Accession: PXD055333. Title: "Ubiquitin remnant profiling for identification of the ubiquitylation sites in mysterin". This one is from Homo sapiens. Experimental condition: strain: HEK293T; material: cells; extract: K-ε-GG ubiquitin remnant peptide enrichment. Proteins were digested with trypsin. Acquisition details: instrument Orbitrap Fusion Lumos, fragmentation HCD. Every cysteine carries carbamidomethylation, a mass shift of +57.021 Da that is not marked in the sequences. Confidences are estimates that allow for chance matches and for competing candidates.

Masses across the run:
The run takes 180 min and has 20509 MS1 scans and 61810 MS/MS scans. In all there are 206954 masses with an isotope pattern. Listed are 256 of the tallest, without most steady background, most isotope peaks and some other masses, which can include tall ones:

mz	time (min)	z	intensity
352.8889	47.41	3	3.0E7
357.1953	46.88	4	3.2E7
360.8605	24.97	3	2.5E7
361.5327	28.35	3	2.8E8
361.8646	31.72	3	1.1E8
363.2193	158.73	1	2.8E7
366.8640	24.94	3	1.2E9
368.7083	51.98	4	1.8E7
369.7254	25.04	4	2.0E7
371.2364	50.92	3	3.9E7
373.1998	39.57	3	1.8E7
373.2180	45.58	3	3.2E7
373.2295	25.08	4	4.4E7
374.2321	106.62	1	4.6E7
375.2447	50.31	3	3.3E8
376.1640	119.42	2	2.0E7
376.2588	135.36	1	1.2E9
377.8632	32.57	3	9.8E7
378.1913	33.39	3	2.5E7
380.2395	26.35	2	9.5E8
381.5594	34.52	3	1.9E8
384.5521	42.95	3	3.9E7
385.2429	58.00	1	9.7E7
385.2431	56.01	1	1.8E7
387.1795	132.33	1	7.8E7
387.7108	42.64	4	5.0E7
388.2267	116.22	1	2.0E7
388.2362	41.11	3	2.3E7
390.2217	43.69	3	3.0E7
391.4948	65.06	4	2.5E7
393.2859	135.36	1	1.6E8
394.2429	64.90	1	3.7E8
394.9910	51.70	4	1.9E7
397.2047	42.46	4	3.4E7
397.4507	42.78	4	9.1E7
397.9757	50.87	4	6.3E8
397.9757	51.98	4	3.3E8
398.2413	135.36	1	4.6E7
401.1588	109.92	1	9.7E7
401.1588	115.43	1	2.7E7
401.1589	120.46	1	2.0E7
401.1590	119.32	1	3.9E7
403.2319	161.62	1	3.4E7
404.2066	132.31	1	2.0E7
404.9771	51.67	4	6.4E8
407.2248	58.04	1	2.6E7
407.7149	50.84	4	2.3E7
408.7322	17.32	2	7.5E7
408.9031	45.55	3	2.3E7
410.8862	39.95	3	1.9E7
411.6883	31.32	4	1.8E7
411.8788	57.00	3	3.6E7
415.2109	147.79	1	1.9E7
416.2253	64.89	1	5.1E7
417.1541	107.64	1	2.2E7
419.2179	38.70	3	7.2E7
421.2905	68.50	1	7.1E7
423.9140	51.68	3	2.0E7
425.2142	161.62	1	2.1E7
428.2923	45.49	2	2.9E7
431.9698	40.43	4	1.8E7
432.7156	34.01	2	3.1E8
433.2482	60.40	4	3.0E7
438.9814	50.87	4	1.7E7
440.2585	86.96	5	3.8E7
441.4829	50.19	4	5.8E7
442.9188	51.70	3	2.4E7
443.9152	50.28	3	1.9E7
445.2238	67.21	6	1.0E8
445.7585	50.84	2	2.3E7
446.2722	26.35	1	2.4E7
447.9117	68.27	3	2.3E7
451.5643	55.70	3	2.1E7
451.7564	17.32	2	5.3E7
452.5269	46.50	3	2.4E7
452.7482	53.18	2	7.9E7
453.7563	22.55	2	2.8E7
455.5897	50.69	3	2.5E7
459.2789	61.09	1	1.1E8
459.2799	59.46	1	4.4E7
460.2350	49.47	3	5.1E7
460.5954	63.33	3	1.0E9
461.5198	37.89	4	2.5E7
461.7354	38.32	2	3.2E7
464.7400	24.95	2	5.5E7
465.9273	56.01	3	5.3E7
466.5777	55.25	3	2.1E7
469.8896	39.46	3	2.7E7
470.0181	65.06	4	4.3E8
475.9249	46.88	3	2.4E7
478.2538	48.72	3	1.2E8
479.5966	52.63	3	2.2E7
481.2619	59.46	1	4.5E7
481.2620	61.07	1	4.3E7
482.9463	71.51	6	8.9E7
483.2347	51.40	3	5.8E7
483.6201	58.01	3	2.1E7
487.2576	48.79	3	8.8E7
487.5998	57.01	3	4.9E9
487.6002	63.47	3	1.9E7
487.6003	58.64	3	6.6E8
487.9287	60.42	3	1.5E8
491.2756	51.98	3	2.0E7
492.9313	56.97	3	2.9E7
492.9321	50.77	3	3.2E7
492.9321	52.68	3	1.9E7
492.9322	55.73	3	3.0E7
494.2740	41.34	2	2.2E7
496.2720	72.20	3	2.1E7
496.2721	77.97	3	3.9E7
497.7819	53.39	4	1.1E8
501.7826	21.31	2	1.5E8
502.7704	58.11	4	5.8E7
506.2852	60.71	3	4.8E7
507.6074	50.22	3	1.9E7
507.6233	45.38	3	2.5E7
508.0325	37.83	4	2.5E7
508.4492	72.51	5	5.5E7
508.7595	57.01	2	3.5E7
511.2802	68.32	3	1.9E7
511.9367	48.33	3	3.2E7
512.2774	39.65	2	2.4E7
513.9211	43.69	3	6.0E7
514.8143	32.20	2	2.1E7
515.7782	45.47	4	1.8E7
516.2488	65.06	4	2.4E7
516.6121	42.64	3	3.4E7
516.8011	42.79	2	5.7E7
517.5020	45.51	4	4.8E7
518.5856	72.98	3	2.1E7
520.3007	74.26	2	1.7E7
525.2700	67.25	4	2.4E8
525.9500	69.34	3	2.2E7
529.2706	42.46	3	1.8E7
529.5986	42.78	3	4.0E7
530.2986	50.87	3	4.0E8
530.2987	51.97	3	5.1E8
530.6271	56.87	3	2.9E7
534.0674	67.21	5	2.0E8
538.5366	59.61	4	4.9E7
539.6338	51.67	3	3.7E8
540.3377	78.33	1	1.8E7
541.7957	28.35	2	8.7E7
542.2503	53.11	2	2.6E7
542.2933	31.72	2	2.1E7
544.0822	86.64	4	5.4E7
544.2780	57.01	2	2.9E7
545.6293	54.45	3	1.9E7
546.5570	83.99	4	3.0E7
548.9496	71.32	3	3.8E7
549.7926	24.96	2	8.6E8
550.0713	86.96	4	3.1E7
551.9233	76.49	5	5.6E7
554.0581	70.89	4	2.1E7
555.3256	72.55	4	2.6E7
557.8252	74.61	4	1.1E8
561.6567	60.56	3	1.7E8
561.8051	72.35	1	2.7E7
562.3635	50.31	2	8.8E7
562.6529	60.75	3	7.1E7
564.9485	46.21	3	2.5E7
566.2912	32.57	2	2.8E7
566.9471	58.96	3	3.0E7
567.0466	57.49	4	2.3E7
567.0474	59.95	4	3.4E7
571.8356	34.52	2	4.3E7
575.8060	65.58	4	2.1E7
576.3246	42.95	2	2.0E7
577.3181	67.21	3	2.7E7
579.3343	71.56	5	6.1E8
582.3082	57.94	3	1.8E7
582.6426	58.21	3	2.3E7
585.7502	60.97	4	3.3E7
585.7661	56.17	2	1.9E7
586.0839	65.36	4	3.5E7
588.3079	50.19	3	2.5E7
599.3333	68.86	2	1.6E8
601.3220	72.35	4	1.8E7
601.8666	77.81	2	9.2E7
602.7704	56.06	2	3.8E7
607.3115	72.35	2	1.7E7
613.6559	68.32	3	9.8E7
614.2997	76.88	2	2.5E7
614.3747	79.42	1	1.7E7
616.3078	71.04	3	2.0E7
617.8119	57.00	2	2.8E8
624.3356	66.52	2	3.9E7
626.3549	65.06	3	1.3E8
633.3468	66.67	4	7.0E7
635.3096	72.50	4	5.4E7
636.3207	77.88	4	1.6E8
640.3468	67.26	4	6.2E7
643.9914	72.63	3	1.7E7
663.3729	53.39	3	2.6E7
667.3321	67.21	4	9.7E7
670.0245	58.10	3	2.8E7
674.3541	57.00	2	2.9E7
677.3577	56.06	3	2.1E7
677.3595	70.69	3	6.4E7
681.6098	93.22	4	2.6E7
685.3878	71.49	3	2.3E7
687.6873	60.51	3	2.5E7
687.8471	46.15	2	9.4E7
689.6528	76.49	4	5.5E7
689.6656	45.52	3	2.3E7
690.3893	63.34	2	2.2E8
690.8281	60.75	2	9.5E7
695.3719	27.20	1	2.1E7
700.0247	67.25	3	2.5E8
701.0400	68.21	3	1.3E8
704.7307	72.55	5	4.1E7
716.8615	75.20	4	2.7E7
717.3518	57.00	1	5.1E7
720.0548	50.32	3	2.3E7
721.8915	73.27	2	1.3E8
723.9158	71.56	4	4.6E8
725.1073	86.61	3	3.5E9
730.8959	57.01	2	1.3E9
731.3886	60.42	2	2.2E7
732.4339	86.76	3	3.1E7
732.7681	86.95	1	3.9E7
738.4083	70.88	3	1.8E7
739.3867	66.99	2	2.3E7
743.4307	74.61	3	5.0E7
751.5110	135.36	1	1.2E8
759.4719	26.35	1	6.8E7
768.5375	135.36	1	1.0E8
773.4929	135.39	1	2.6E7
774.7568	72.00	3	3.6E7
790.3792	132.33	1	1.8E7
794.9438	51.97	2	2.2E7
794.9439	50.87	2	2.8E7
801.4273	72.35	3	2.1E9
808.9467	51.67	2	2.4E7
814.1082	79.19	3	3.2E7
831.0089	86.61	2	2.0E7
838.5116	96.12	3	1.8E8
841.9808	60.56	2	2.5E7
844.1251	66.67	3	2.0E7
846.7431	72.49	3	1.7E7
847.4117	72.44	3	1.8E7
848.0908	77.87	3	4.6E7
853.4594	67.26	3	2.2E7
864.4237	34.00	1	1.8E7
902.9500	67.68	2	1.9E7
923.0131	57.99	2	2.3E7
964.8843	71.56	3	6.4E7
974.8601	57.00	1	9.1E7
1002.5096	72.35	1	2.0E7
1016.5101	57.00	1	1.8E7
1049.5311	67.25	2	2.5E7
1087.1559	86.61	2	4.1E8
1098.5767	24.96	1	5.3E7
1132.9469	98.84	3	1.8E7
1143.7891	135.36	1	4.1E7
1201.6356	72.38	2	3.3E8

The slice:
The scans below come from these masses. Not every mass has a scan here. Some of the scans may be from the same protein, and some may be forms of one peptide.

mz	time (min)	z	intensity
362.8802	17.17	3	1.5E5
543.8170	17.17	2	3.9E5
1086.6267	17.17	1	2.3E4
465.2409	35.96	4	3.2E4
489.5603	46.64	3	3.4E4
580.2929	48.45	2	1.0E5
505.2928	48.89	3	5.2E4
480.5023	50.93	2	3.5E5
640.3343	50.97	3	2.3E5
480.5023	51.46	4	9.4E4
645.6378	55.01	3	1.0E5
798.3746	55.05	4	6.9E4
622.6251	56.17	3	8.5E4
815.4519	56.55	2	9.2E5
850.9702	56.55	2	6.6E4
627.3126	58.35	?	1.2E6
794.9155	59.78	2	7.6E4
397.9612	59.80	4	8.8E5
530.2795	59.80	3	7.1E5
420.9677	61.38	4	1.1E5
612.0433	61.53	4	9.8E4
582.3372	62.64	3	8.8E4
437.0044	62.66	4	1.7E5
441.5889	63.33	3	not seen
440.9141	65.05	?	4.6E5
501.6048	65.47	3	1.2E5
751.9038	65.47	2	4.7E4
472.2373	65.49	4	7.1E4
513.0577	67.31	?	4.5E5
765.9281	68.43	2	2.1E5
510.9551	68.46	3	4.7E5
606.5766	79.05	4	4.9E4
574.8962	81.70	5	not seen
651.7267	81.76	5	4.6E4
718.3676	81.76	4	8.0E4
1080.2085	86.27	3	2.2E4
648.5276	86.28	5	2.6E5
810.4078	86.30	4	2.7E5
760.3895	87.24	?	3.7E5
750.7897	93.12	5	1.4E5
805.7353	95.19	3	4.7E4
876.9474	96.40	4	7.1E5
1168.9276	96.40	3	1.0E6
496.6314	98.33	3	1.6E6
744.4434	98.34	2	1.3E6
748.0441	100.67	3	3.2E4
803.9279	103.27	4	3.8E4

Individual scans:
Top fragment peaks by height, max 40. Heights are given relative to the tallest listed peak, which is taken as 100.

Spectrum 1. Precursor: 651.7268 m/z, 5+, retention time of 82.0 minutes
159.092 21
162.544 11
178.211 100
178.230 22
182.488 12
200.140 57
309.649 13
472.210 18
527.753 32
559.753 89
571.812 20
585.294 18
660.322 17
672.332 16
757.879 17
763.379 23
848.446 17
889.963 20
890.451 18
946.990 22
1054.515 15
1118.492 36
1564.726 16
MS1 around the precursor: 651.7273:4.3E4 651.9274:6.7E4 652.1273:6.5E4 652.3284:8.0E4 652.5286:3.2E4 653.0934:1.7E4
Sequences that fit: {"NIGSNRPLSPHITIYSWSLPM(ox)AMSICHR": 0.45, "NIGSNRPLSPHITIYSWSLPMAM(ox)SICHR": 0.15, "another sequence or form": 0.40}
These differ only in where the modification sits.
From: Succinate dehydrogenase cytochrome b560 subunit, mitochondrial (SDHC, Q99643), if the peptide is right
Peak labels (top candidate): {"y(3) +CHR": 472.210, "y(4) +I": 585.294, "y(5) +S": 672.332, "y(9)": 1118.492, "y(9)^2": 559.753, "y(9)-CH4SO^2": 527.753, "a(2)": 200.140, "immonium W": 159.092}

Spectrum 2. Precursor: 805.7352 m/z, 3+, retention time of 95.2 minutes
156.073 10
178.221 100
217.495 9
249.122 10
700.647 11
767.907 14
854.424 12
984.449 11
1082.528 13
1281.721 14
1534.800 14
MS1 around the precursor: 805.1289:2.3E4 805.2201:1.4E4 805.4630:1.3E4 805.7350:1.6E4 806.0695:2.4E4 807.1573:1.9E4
Sequences that fit: {"EFEFSQLPLK(gg)VEFLECSAK": 0.60, "another sequence or form": 0.40}
From: Signal recognition particle receptor subunit beta (SRPRB, Q9Y5M8), if the peptide is right
Peak labels: {"y(7)": 854.424, "y(9) +VE": 1082.528, "y(12) +PLK(gg)": 1534.800, "y(12)^2": 767.907, "a(2)": 249.122}

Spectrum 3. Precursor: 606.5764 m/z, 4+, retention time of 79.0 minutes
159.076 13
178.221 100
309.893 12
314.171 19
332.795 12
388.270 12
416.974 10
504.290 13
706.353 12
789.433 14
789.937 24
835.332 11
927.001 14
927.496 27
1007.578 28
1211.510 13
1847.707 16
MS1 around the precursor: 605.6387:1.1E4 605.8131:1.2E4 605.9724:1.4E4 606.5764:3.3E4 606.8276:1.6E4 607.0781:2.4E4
Sequences that fit: {"SAVDVVFQAQK(gg)EPHPLQFLR": 0.60, "another sequence or form": 0.40}
From: Elongator complex protein 6 (ELP6, Q0PNE2), if the peptide is right
Peak labels: {"y(8)": 1007.578, "y(8)^2": 504.290, "y(12)^2": 789.433, "y(14)^2 +FQ": 927.001, "b(2) +SA": 159.076, "int. VDV": 314.171, "y(12)^2 isotope": 789.937, "y(14)^2 isotope": 927.496}

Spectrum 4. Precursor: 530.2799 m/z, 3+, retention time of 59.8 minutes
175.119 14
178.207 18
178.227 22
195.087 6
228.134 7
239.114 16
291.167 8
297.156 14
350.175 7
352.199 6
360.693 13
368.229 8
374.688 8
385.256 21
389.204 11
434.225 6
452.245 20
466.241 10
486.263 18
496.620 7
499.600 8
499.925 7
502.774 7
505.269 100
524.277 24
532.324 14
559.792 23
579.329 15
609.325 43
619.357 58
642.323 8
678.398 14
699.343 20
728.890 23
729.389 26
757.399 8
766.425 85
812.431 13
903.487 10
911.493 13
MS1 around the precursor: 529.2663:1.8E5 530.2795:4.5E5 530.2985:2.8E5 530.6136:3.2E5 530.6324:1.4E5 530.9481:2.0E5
Sequences that fit: {"EK(gg)VNTHFSFPLR": 0.99}
From: Ubiquitin carboxyl-terminal hydrolase 34 (USP34, Q70CQ2)
Peak labels: {"y(1) +R": 175.119, "y(3) +PL": 385.256, "y(4) +F": 532.324, "y(5) +S": 619.357, "y(6) +F": 766.425, "y(7) +H": 903.487, "y(7)^2": 452.245, "y(8)^2 +T": 502.774, "y(9)^2 +N": 559.792, "y(10)^2 +V": 609.325, "y(3)-NH3": 368.229, "b(11)-NH3^2": 699.343, "precursor-H2O^3": 524.277, "int. TH": 239.114}

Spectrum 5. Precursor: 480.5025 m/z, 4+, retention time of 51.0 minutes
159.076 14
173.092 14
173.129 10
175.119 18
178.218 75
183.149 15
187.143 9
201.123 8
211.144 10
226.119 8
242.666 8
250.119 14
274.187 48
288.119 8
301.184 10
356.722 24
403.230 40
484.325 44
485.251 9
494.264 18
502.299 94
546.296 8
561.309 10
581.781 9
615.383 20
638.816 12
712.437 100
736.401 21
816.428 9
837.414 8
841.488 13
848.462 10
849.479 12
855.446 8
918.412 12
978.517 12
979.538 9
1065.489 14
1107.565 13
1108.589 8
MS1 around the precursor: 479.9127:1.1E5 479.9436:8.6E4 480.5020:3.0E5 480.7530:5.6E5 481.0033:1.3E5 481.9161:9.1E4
Sequences that fit: {"AAFSKDESK(gg)EPIVEVR": 0.50, "AAFSK(gg)DESKEPIVEVR": 0.35}
These differ only in where the modification sits.
From: Neural cell adhesion molecule 1 (NCAM1, P13591)
Peak labels (top candidate): {"y(1) +R": 175.119, "y(2) +V": 274.187, "y(3) +E": 403.230, "y(4) +V": 502.299, "y(5) +I": 615.383, "y(6) +P": 712.437, "y(6)^2": 356.722, "int. PI-CO": 183.149, "int. PI": 211.144}

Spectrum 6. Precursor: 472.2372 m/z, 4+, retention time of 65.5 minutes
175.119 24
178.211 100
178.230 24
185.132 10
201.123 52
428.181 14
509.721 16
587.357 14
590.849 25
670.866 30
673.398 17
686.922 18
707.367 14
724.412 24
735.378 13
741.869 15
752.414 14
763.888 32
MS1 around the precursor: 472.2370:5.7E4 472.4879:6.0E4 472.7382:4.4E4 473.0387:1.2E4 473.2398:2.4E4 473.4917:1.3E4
Sequences that fit: {"MDLGECTK(gg)IHDLALR": 0.99}
From: Putative RNA-binding protein Luc7-like 1 (LUC7L, Q9NQ29)
Peak labels: {"y(1) +R": 175.119, "y(5)": 587.357, "y(6) +H": 724.412, "y(9)^2 +TK(gg)I": 590.849, "y(10)^2 +C": 670.866, "y(11)^2 +E": 735.378, "y(12)^2 +G": 763.888}

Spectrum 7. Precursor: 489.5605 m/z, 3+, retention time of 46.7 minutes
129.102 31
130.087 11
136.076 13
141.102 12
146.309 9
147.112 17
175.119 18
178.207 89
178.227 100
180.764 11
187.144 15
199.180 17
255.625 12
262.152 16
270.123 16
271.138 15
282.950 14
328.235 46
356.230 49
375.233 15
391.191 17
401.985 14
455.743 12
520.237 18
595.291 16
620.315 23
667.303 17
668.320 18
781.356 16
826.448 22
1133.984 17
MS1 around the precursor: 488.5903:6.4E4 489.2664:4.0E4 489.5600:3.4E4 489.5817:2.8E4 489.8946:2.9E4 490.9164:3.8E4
Sequences that fit: {"EWQK(gg)NFEESR": 0.99}
From: DnaJ homolog subfamily C member 8 (DNAJC8, O75937)
Peak labels: {"y(1) +R": 175.119, "y(2) +S": 262.152, "y(3) +E": 391.191, "y(4) +E": 520.237, "y(5) +F": 667.303, "y(6) +N": 781.356, "b(4)-H2O": 668.320}

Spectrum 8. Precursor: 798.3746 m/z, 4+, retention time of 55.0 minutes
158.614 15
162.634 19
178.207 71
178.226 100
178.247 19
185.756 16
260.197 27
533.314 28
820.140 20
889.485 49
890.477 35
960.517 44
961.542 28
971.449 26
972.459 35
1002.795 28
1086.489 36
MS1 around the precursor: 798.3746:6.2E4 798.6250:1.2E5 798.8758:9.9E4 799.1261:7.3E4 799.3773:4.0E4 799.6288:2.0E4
Sequences that fit: {"AIAHYEQSADYYKGEESNSSANK(gg)CLLK": 0.80, "AIAHYEQSADYYK(gg)GEESNSSANKCLLK": 0.10}
These differ only in where the modification sits.
From: Alpha-soluble NSF attachment protein (NAPA, P54920) (or a close relative)
Peak labels (top candidate): {"y(2) +LK": 260.197, "y(4) +CL": 533.314, "y(6) +NK(gg)": 889.485, "y(7) +A": 960.517, "y(25)^3": 1002.795, "b(9)": 971.449, "b(10) +D": 1086.489}

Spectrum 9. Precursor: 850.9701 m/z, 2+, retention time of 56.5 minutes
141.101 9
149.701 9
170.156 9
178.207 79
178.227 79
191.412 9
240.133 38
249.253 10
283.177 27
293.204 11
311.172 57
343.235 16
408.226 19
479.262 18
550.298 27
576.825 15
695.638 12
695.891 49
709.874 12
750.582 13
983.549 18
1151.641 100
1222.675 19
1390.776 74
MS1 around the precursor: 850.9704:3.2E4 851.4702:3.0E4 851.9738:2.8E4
Sequences that fit: {"APAAPAAPAPAEK(gg)TPVK": 0.90}
From: Histone H1.4 (H1-4, P10412)
Peak labels: {"y(3) +PVK": 343.235, "y(8)": 983.549, "y(10) +PA": 1151.641, "y(11) +A": 1222.675, "y(13) +PA": 1390.776, "y(13)^2": 695.891, "b(3) +APA": 240.133, "b(4) +A": 311.172, "b(5) +P": 408.226, "b(6) +A": 479.262, "b(7) +A": 550.298, "a(2)": 141.101, "a(4)": 283.177}

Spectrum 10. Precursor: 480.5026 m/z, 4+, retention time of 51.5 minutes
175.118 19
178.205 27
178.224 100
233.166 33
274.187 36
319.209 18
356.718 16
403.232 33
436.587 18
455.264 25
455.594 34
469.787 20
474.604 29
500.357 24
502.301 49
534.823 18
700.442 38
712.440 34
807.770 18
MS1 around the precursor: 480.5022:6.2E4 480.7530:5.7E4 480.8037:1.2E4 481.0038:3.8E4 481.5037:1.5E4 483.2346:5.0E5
Sequences that fit: {"AAFSKDESK(gg)EPIVEVR": 0.45, "AAFSK(gg)DESKEPIVEVR": 0.45}
These differ only in where the modification sits.
From: Neural cell adhesion molecule 1 (NCAM1, P13591)
Peak labels (top candidate): {"y(1) +R": 175.118, "y(2) +V": 274.187, "y(3) +E": 403.232, "y(4) +V": 502.301, "y(6) +PI": 712.440, "y(6)^2": 356.718}

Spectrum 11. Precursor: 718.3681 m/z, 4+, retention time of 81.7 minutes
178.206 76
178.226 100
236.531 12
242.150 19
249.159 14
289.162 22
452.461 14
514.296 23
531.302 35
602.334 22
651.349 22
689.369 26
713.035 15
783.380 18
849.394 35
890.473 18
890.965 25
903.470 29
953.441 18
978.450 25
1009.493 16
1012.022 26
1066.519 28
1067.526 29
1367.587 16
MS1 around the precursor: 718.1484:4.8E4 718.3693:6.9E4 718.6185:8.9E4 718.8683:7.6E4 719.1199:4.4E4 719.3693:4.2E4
Sequences that fit: {"GKEFEFSQLPLKVEFLECSAK(gg)GGR": 0.90}
From: Signal recognition particle receptor subunit beta (SRPRB, Q9Y5M8)
Peak labels: {"y(3) +GGR": 289.162, "y(4) +K(gg)": 531.302, "y(5) +A": 602.334, "y(6) +S": 689.369, "y(7) +C": 849.394, "y(8) +E": 978.450, "b(8)": 953.441, "b(9) +L": 1066.519, "b(15)^2": 890.473, "b(9) isotope": 1067.526}

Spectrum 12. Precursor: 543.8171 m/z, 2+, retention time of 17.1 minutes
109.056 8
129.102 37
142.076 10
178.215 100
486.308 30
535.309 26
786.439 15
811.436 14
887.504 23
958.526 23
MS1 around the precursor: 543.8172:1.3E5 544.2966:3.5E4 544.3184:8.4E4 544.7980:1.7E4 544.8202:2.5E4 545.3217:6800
Sequences that fit: {"KATGAATPK(gg)K": 0.85, "another sequence or form": 0.15}
From: Histone H1.4 (H1-4, P10412)
Peak labels: {"y(3) +PK(gg)K": 486.308, "y(7)": 786.439, "y(8) +T": 887.504, "y(9) +A": 958.526, "y(1)-H2O": 129.102, "precursor-NH3^2": 535.309}

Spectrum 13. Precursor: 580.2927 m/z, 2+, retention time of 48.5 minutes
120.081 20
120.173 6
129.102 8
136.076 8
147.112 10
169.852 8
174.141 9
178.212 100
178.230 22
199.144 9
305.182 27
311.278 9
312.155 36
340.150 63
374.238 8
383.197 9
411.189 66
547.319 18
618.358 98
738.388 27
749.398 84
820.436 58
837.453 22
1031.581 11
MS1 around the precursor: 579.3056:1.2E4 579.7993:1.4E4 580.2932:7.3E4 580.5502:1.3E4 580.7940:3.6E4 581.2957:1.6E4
Sequences that fit: {"(pyro)-QDIAMAK(gg)SAK": 0.99}
From: Signal recognition particle receptor subunit beta (SRPRB, Q9Y5M8)
Peak labels: {"y(1) +K": 147.112, "y(3) +SA": 305.182, "y(4) +K(gg)": 547.319, "y(5) +A": 618.358, "y(6) +M": 749.398, "y(7) +A": 820.436, "b(3) +(pyro)-QDI": 340.150, "b(4) +A": 411.189, "y(1)-H2O": 129.102, "a(3)": 312.155}

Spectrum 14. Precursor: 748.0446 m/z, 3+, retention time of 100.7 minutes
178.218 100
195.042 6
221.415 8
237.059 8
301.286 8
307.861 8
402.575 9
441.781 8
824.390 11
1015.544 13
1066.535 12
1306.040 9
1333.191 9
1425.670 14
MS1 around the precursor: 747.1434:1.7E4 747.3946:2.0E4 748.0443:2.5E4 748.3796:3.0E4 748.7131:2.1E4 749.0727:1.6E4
Sequences that fit: {"AAAYDLLVEMVK(gg)GSVENYR": 0.60, "another sequence or form": 0.40}
From: Ubiquitin carboxyl-terminal hydrolase 34 (USP34, Q70CQ2), if the peptide is right
Peak labels: {"y(7)": 824.390, "y(8) +K(gg)": 1066.535, "y(11) +EMV": 1425.670}

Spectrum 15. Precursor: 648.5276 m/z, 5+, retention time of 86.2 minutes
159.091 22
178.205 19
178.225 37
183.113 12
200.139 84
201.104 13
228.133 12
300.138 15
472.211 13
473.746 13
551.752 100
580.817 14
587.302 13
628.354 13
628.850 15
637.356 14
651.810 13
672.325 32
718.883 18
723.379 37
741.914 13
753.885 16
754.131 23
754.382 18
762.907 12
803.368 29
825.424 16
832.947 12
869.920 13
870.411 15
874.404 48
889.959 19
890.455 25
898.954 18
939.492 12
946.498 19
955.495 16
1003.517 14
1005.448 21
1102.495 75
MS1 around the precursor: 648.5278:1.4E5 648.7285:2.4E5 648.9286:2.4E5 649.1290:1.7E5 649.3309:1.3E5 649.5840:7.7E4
Sequences that fit: {"NIGSNRPLSPHITIYSWSLPMAMSICHR": 0.90}
From: Succinate dehydrogenase cytochrome b560 subunit, mitochondrial (SDHC, Q99643)
Peak labels: {"y(3) +CHR": 472.211, "y(5) +SI": 672.325, "y(6) +M": 803.368, "y(7) +A": 874.404, "y(8) +M": 1005.448, "y(9) +P": 1102.495, "y(9)^2": 551.752, "y(11)^2 +SL": 651.810, "b(2) +NI": 228.133, "b(9)": 939.492, "b(11)^2 +PH": 587.302, "b(14)-H2O^2": 741.914, "b(18)-H2O^2": 1003.517, "a(2)": 200.139, "int. PMA": 300.138, "immonium W": 159.091}

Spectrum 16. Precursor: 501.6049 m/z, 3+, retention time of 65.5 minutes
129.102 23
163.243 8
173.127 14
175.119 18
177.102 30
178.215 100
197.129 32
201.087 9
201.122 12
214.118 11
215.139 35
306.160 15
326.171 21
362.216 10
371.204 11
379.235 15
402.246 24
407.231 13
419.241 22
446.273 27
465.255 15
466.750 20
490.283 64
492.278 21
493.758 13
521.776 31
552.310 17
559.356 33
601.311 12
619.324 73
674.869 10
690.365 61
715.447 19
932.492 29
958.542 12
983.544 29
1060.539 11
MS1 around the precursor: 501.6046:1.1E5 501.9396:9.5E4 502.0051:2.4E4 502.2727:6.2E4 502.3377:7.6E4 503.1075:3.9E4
Sequences that fit: {"ELTVQK(gg)AEALMR": 0.99}
From: Protein cholesin (CHLSN, Q9BRJ6)
Peak labels: {"y(1) +R": 175.119, "y(2) +M": 306.160, "y(3) +L": 419.241, "y(4) +A": 490.283, "y(5) +E": 619.324, "y(6) +A": 690.365, "y(7) +K(gg)": 932.492, "y(7)^2": 466.750, "y(8) +Q": 1060.539, "b(6)^2": 407.231, "y(5)-H2O": 601.311, "y(8)-H2O^2": 521.776, "b(3)-H2O": 326.171, "a(2)": 215.139, "int. TV-CO": 173.127, "int. AE": 201.087, "int. TV": 201.122, "int. QK(gg)": 371.204}

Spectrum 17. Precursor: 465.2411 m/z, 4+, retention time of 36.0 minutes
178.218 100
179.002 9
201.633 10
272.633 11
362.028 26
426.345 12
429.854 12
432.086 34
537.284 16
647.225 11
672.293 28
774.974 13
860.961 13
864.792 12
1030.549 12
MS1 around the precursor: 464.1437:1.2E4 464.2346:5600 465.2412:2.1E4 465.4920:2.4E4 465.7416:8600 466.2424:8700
Sequences that fit: {"QREEEIEAQEKAK(gg)R": 0.30, "QREEEIEAQEK(gg)AKR": 0.30, "another sequence or form": 0.40}
These differ only in where the modification sits.
From: DnaJ homolog subfamily C member 8 (DNAJC8, O75937), if the peptide is right
Peak labels (top candidate): {"y(8)^2": 537.284, "b(5)": 672.293}

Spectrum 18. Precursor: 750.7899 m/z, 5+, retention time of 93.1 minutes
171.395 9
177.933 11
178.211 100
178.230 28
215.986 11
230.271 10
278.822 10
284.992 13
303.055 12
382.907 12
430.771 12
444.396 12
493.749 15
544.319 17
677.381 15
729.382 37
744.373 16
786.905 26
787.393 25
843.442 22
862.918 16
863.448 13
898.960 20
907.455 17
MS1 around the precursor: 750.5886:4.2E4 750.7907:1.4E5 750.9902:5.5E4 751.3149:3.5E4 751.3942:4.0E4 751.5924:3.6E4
Sequences that fit: {"LTRPGSSYFNLNPFEVLQIDPEVTDEEIKK(gg)R at M+1": 0.30, "LTRPGSSYFNLNPFEVLQIDPEVTDEEIK(gg)KR at M+1": 0.25, "another sequence or form": 0.45}
These differ only in where the modification sits.
From: DnaJ homolog subfamily C member 8 (DNAJC8, O75937), if the peptide is right
Peak labels (top candidate): {"y(11)^2": 729.382, "y(12)^2 +D": 786.905, "y(13)^2 +I": 843.442, "y(14)^2 +Q": 907.455, "y(14)-NH3^2": 898.960}

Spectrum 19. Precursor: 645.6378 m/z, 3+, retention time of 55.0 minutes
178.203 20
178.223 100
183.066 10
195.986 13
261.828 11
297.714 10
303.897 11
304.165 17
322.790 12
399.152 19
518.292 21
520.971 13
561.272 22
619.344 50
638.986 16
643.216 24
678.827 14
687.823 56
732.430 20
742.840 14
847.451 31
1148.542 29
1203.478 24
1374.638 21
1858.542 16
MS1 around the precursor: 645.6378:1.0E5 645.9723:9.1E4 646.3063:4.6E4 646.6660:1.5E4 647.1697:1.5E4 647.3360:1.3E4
Sequences that fit: {"FGVEQPEGDEDLTK(gg)EK": 0.90}
From: DNA-directed RNA polymerase II subunit RPB1 (POLR2A, P24928)
Peak labels: {"y(3) +K(gg)EK": 518.292, "y(4) +T": 619.344, "y(5) +L": 732.430, "y(6) +D": 847.451, "y(9) +GDE": 1148.542, "y(11) +PE": 1374.638, "y(11)^2": 687.823, "b(3) +FGV": 304.165, "b(5) +EQ": 561.272, "b(11)": 1203.478, "y(12)-H2O^2": 742.840, "int. PEGD": 399.152, "int. PEGDED": 643.216}

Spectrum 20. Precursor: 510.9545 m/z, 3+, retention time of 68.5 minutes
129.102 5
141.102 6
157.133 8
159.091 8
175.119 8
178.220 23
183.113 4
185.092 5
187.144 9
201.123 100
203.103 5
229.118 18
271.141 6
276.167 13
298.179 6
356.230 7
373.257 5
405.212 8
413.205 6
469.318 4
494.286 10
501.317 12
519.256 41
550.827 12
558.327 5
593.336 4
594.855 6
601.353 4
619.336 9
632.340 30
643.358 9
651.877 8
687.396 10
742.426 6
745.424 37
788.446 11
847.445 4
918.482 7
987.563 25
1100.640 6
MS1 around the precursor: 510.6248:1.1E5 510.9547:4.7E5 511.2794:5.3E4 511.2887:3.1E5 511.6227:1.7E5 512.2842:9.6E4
Sequences that fit: {"DITTIK(gg)LLNETR": 0.99}
From: Peroxisomal biogenesis factor 3 (PEX3, P56589)
Peak labels: {"y(1) +R": 175.119, "y(2) +T": 276.167, "y(3) +E": 405.212, "y(4) +N": 519.256, "y(5) +L": 632.340, "y(6) +L": 745.424, "y(7) +K(gg)": 987.563, "y(7)^2": 494.286, "y(8) +I": 1100.640, "y(8)^2": 550.827, "y(9)^2 +T": 601.353, "y(10)^2 +T": 651.877, "b(2) +DI": 229.118, "y(10)-NH3^2": 643.358, "b(4)-H2O": 413.205, "a(2)": 201.123, "int. TT-H2O": 185.092, "int. TT": 203.103, "int. IK(gg)": 356.230, "int. IK(gg)L": 469.318, "int. TTIK(gg)": 558.327}

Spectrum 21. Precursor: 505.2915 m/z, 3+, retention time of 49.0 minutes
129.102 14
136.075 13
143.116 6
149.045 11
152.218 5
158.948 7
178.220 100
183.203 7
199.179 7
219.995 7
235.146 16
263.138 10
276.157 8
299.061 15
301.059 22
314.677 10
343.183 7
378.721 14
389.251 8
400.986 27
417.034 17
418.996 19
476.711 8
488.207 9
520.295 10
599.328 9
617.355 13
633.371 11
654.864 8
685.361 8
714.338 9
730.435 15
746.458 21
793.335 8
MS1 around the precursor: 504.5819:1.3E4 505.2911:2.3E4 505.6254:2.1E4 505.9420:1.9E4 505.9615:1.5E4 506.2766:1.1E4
Sequences that fit: {"K(gg)AKQDVIEVIEK": 0.55, "KAK(gg)QDVIEVIEK": 0.35}
These differ only in where the modification sits.
From: DNA-directed RNA polymerase II subunit RPB1 (POLR2A, P24928)
Peak labels (top candidate): {"y(2) +EK": 276.157, "y(5) +EVI": 617.355, "y(6) +I": 730.435, "b(5)": 685.361, "b(5)^2": 343.183, "y(1)-H2O": 129.102}

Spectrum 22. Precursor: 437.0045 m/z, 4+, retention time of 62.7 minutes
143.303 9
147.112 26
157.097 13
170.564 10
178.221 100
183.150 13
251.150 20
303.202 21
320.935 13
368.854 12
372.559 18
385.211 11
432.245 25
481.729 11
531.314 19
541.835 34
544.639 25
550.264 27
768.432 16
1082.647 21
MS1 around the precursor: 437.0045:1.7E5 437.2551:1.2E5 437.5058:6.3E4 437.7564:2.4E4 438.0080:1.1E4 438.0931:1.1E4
Sequences that fit: {"LPSDLHPIK(gg)VVEGVK": 0.90}
From: DNA-directed RNA polymerase II subunit RPB1 (POLR2A, P24928)
Peak labels: {"y(1) +K": 147.112, "y(3) +GV": 303.202, "y(4) +E": 432.245, "y(5) +V": 531.314, "y(9)": 1082.647, "y(9)^2": 541.835, "y(14)^3": 544.639, "a(2)": 183.150, "int. GV": 157.097, "int. LH": 251.150, "int. PSDLH": 550.264}

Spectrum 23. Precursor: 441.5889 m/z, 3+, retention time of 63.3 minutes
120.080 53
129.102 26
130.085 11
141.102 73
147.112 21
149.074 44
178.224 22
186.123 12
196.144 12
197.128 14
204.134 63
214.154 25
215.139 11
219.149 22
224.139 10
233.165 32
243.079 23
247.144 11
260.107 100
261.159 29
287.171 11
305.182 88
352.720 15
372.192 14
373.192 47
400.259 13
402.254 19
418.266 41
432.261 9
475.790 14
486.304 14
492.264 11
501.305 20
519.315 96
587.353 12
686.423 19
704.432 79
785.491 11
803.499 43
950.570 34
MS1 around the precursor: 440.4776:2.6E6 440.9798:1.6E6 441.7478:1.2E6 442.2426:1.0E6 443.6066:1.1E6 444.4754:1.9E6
Sequences that fit: not identified

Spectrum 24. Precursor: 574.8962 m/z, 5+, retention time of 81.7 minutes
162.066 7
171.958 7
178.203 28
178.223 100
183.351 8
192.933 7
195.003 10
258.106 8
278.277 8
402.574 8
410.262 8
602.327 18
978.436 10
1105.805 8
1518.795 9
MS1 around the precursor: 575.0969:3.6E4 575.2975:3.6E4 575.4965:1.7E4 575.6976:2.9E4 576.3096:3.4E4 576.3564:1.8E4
Sequences that fit: {"GKEFEFSQLPLKVEFLECSAK(gg)GGR": 0.55, "another sequence or form": 0.45}
From: Signal recognition particle receptor subunit beta (SRPRB, Q9Y5M8), if the peptide is right
Peak labels: {"y(5)": 602.327, "y(8) +ECS": 978.436}

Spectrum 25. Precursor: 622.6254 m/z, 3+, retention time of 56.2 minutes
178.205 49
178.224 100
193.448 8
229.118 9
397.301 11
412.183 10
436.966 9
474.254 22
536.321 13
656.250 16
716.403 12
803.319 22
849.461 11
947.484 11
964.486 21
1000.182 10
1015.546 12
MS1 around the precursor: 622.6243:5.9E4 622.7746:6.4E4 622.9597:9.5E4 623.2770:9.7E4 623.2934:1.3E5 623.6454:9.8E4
Sequences that fit: {"HDAATCFVDAGNAFK(gg)K": 0.90}
From: Alpha-soluble NSF attachment protein (NAPA, P54920)
Peak labels: {"y(3) +FK(gg)K": 536.321, "y(7)": 849.461, "y(8) +D": 964.486, "b(6)": 656.250, "b(7) +F": 803.319}

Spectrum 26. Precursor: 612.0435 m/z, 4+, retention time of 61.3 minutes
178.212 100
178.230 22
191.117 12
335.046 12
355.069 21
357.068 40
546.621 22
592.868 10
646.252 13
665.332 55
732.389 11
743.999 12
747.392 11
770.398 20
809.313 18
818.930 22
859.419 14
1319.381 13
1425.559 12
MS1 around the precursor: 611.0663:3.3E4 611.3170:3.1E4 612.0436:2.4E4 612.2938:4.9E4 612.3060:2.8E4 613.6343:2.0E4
Sequences that fit: {"IEQCDYPPLPGEHYSEK(gg)LR": 0.60, "another sequence or form": 0.40}
From: Serine/threonine-protein kinase Nek6 (NEK6, Q9HC98), if the peptide is right
Peak labels: {"y(10)^2": 665.332, "y(12)^2 +PL": 770.398, "y(13)^2 +P": 818.930, "b(5)": 646.252, "b(6) +Y": 809.313}

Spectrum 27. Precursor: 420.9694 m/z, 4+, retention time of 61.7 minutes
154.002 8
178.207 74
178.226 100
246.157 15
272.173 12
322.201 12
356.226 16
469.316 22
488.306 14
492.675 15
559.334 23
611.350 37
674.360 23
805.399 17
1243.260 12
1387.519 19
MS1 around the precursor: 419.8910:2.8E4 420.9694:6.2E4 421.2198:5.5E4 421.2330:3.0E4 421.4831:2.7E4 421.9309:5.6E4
Sequences that fit: {"KVQIFEMMDAK(gg)AR": 0.99}
From: Serine/threonine-protein kinase Nek6 (NEK6, Q9HC98)
Peak labels: {"y(2) +AR": 246.157, "y(4) +AK(gg)": 559.334, "y(5) +D": 674.360, "y(6) +M": 805.399, "b(4)": 469.316}

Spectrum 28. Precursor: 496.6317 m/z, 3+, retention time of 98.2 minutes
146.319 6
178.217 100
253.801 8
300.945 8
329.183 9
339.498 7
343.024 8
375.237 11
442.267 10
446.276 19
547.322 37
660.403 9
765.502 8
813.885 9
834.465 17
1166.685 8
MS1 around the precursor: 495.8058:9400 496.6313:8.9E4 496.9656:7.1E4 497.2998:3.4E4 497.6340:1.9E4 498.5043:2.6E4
Sequences that fit: {"LISQIVSSITASLR": 0.90}
From: Tubulin alpha-1B chain (TUBA1B, P68363) (or a close relative)
Peak labels: {"y(3) +SLR": 375.237, "y(4) +A": 446.276, "y(5) +T": 547.322, "y(6) +I": 660.403, "y(8) +SS": 834.465, "b(4)": 442.267, "int. ISQ": 329.183}

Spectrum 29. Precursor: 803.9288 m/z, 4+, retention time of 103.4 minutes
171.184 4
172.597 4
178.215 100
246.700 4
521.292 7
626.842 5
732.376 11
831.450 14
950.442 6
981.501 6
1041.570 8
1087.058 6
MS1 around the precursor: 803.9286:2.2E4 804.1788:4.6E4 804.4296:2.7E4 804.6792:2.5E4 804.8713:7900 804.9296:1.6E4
Sequences that fit: {"AK(gg)LAEVLEAVMPHLDQTPNPLVSSVFHR": 0.60, "another sequence or form": 0.40}
From: Ubiquitin conjugation factor E4 A (UBE4A, Q14139), if the peptide is right
Peak labels: {"y(6)": 732.376, "y(7) +V": 831.450, "y(9) +PL": 1041.570, "y(9)^2": 521.292, "y(11)^2 +PN": 626.842}

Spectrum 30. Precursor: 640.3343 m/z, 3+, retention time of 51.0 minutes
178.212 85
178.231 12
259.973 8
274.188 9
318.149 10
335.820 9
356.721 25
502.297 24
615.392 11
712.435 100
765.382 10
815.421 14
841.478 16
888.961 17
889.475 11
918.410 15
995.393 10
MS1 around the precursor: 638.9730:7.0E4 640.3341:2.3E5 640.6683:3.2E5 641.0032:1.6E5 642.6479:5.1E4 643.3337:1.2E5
Sequences that fit: {"AAFSKDESK(gg)EPIVEVR": 0.55, "AAFSK(gg)DESKEPIVEVR": 0.35}
These differ only in where the modification sits.
From: Neural cell adhesion molecule 1 (NCAM1, P13591)
Peak labels (top candidate): {"y(2) +VR": 274.188, "y(4) +VE": 502.297, "y(6) +PI": 712.435, "y(6)^2": 356.721, "y(7) +E": 841.478, "y(13)^2": 815.421, "y(14)^2 +F": 888.961}

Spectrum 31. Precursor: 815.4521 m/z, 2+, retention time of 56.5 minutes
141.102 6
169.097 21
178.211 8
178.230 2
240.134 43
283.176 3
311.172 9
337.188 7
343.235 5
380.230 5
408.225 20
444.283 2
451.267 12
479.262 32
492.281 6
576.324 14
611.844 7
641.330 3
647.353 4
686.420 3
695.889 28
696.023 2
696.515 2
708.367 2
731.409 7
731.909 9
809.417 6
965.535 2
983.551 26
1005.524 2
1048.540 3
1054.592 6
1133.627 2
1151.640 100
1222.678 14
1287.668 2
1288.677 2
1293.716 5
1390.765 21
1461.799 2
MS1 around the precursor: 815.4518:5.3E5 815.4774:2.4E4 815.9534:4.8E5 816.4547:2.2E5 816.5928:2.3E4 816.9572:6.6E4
Compared with scan 9, the neutral mass is about 71.04 Da lighter. The two peak together, so the shorter may have broken off the longer in the ion source. Recurring here: scan 9's y(3), y(8), y(10), y(11), y(13) and y(13)^2. Shifted by that mass: scan 9's b(3) to 169.097 (b(2) here), b(4) to 240.134 (b(3) here), b(5) to 337.188 (b(4) here), b(6) to 408.225 (b(5) here), b(7) to 479.262 (b(6) here).
Sequences that fit: {"PAAPAAPAPAEK(gg)TPVK": 0.99}
From: Histone H1.4 (H1-4, P10412)
Peak labels: {"y(3) +PVK": 343.235, "y(4) +T": 444.283, "y(5) +K(gg)": 686.420, "y(8) +PAE": 983.551, "y(8)^2": 492.281, "y(9) +A": 1054.592, "y(10) +P": 1151.640, "y(11) +A": 1222.678, "y(11)^2": 611.844, "y(12) +A": 1293.716, "y(13) +P": 1390.765, "y(13)^2": 695.889, "y(14) +A": 1461.799, "y(14)^2": 731.409, "b(2) +PA": 169.097, "b(3) +A": 240.134, "b(4) +P": 337.188, "b(5) +A": 408.225, "b(6) +A": 479.262, "b(8) +PA": 647.353, "b(13)": 1287.668, "y(8)-H2O": 965.535, "y(10)-H2O": 1133.627, "a(2)": 141.102, "a(5)": 380.230, "a(6)": 451.267, "int. AAPA": 311.172, "int. PAEK(gg)T": 641.330, "int. PAPAEK(gg)": 708.367, "y(14)^2 isotope": 731.909, "b(13) isotope": 1288.677}

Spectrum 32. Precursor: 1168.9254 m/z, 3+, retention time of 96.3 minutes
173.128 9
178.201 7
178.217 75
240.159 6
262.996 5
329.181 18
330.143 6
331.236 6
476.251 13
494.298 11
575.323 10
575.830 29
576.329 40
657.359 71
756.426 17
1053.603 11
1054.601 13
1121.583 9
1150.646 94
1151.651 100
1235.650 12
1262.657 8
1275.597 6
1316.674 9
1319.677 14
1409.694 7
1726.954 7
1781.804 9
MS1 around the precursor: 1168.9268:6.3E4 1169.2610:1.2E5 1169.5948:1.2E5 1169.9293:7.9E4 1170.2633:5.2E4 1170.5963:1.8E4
Sequences that fit: {"SIQFVDWCPTGFK(gg)VGINYQPPTVVPGGDLAK": 0.90}
From: Tubulin alpha-1B chain (TUBA1B, P68363) (or a close relative)
Peak labels: {"y(3) +LAK": 331.236, "y(7)": 657.359, "y(8) +V": 756.426, "y(11) +PTV": 1053.603, "y(12) +P": 1150.646, "y(12)^2": 575.830, "b(3) +SIQ": 329.181, "b(4) +F": 476.251, "b(5) +V": 575.323, "a(2)": 173.128, "int. PPTVV": 494.298, "y(12)^2 isotope": 576.329, "y(11) isotope": 1054.601, "y(12) isotope": 1151.651}

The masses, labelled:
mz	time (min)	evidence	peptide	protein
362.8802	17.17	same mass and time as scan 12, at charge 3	KATGAATPK(gg)K	H1-4
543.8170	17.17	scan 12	KATGAATPK(gg)K	H1-4
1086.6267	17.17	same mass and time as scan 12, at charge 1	KATGAATPK(gg)K	H1-4
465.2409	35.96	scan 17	QREEEIEAQEKAK(gg)R (only a guess)	DNAJC8, if the peptide is right
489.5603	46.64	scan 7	EWQK(gg)NFEESR	DNAJC8
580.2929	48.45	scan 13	(pyro)-QDIAMAK(gg)SAK	SRPRB
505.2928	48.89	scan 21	K(gg)AKQDVIEVIEK (site uncertain)	POLR2A
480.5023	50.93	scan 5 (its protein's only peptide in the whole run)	AAFSKDESK(gg)EPIVEVR (site uncertain)	NCAM1 (rests on one peptide)
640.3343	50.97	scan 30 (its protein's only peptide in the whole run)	AAFSKDESK(gg)EPIVEVR (site uncertain)	NCAM1 (rests on one peptide)
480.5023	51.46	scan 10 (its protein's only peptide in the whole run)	AAFSKDESK(gg)EPIVEVR (site uncertain)	NCAM1 (rests on one peptide)
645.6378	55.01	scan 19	FGVEQPEGDEDLTK(gg)EK	POLR2A
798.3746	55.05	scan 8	AIAHYEQSADYYKGEESNSSANK(gg)CLLK (site uncertain)	NAPA (or a close relative)
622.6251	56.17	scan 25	HDAATCFVDAGNAFK(gg)K	NAPA
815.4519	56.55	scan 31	PAAPAAPAPAEK(gg)TPVK	H1-4
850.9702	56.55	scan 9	APAAPAAPAPAEK(gg)TPVK	H1-4
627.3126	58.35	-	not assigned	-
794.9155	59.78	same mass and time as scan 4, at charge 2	EK(gg)VNTHFSFPLR	USP34
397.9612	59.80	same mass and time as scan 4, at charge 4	EK(gg)VNTHFSFPLR	USP34
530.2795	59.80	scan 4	EK(gg)VNTHFSFPLR	USP34
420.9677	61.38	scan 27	KVQIFEMMDAK(gg)AR	NEK6
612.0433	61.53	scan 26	IEQCDYPPLPGEHYSEK(gg)LR (uncertain)	NEK6, if the peptide is right
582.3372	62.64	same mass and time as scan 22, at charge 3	LPSDLHPIK(gg)VVEGVK	POLR2A
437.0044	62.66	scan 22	LPSDLHPIK(gg)VVEGVK	POLR2A
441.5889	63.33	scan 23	not assigned	-
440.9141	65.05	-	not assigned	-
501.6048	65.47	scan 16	ELTVQK(gg)AEALMR	CHLSN
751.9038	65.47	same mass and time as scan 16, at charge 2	ELTVQK(gg)AEALMR	CHLSN
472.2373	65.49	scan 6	MDLGECTK(gg)IHDLALR	LUC7L
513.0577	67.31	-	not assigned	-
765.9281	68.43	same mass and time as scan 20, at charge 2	DITTIK(gg)LLNETR	PEX3
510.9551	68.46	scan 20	DITTIK(gg)LLNETR	PEX3
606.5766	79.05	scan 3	SAVDVVFQAQK(gg)EPHPLQFLR (uncertain)	ELP6, if the peptide is right
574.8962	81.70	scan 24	GKEFEFSQLPLKVEFLECSAK(gg)GGR (uncertain)	SRPRB, if the peptide is right
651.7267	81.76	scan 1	NIGSNRPLSPHITIYSWSLPM(ox)AMSICHR (only a guess)	SDHC, if the peptide is right
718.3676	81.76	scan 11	GKEFEFSQLPLKVEFLECSAK(gg)GGR	SRPRB
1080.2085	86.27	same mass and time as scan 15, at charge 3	NIGSNRPLSPHITIYSWSLPMAMSICHR	SDHC
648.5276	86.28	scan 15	NIGSNRPLSPHITIYSWSLPMAMSICHR	SDHC
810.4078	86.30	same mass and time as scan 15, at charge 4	NIGSNRPLSPHITIYSWSLPMAMSICHR	SDHC
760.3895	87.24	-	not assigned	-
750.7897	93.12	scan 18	LTRPGSSYFNLNPFEVLQIDPEVTDEEIKK(gg)R at M+1 (only a guess)	DNAJC8, if the peptide is right
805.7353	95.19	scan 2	EFEFSQLPLK(gg)VEFLECSAK (uncertain)	SRPRB, if the peptide is right
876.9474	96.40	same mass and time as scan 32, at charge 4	SIQFVDWCPTGFK(gg)VGINYQPPTVVPGGDLAK	TUBA1B (or a close relative)
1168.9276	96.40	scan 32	SIQFVDWCPTGFK(gg)VGINYQPPTVVPGGDLAK	TUBA1B (or a close relative)
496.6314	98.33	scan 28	LISQIVSSITASLR	TUBA1B (or a close relative)
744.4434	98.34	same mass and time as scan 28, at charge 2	LISQIVSSITASLR	TUBA1B (or a close relative)
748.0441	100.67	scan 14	AAAYDLLVEMVK(gg)GSVENYR (uncertain)	USP34, if the peptide is right
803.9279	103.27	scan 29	AK(gg)LAEVLEAVMPHLDQTPNPLVSSVFHR (uncertain)	UBE4A, if the peptide is right

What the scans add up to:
- Scans 8 and 25: 2 peptides of Alpha-soluble NSF attachment protein (NAPA, P54920). These scans cover residues 79-94 and 141-167 of its 295 residues. 1 of the peptides could also come from a close relative.
- Scans 9, 12 and 31: 3 peptides of Histone H1.4 (H1-4, P10412). These scans cover residues 5-21 and 140-149 of its 219 residues.
- Scans 11 and 13: 2 peptides of Signal recognition particle receptor subunit beta (SRPRB, Q9Y5M8). These scans cover residues 182-191 and 229-252 of its 271 residues. Scans 2 and 24 may belong here too.
- Scans 19, 21 and 22: 3 peptides of DNA-directed RNA polymerase II subunit RPB1 (POLR2A, P24928). These scans cover residues 164-179, 708-719 and 1000-1014 of its 1970 residues.
- Scans 28 and 32: 2 peptides of Tubulin alpha-1B chain (TUBA1B, P68363). These scans cover residues 230-243 and 340-370 of its 451 residues. Each could also come from a close relative.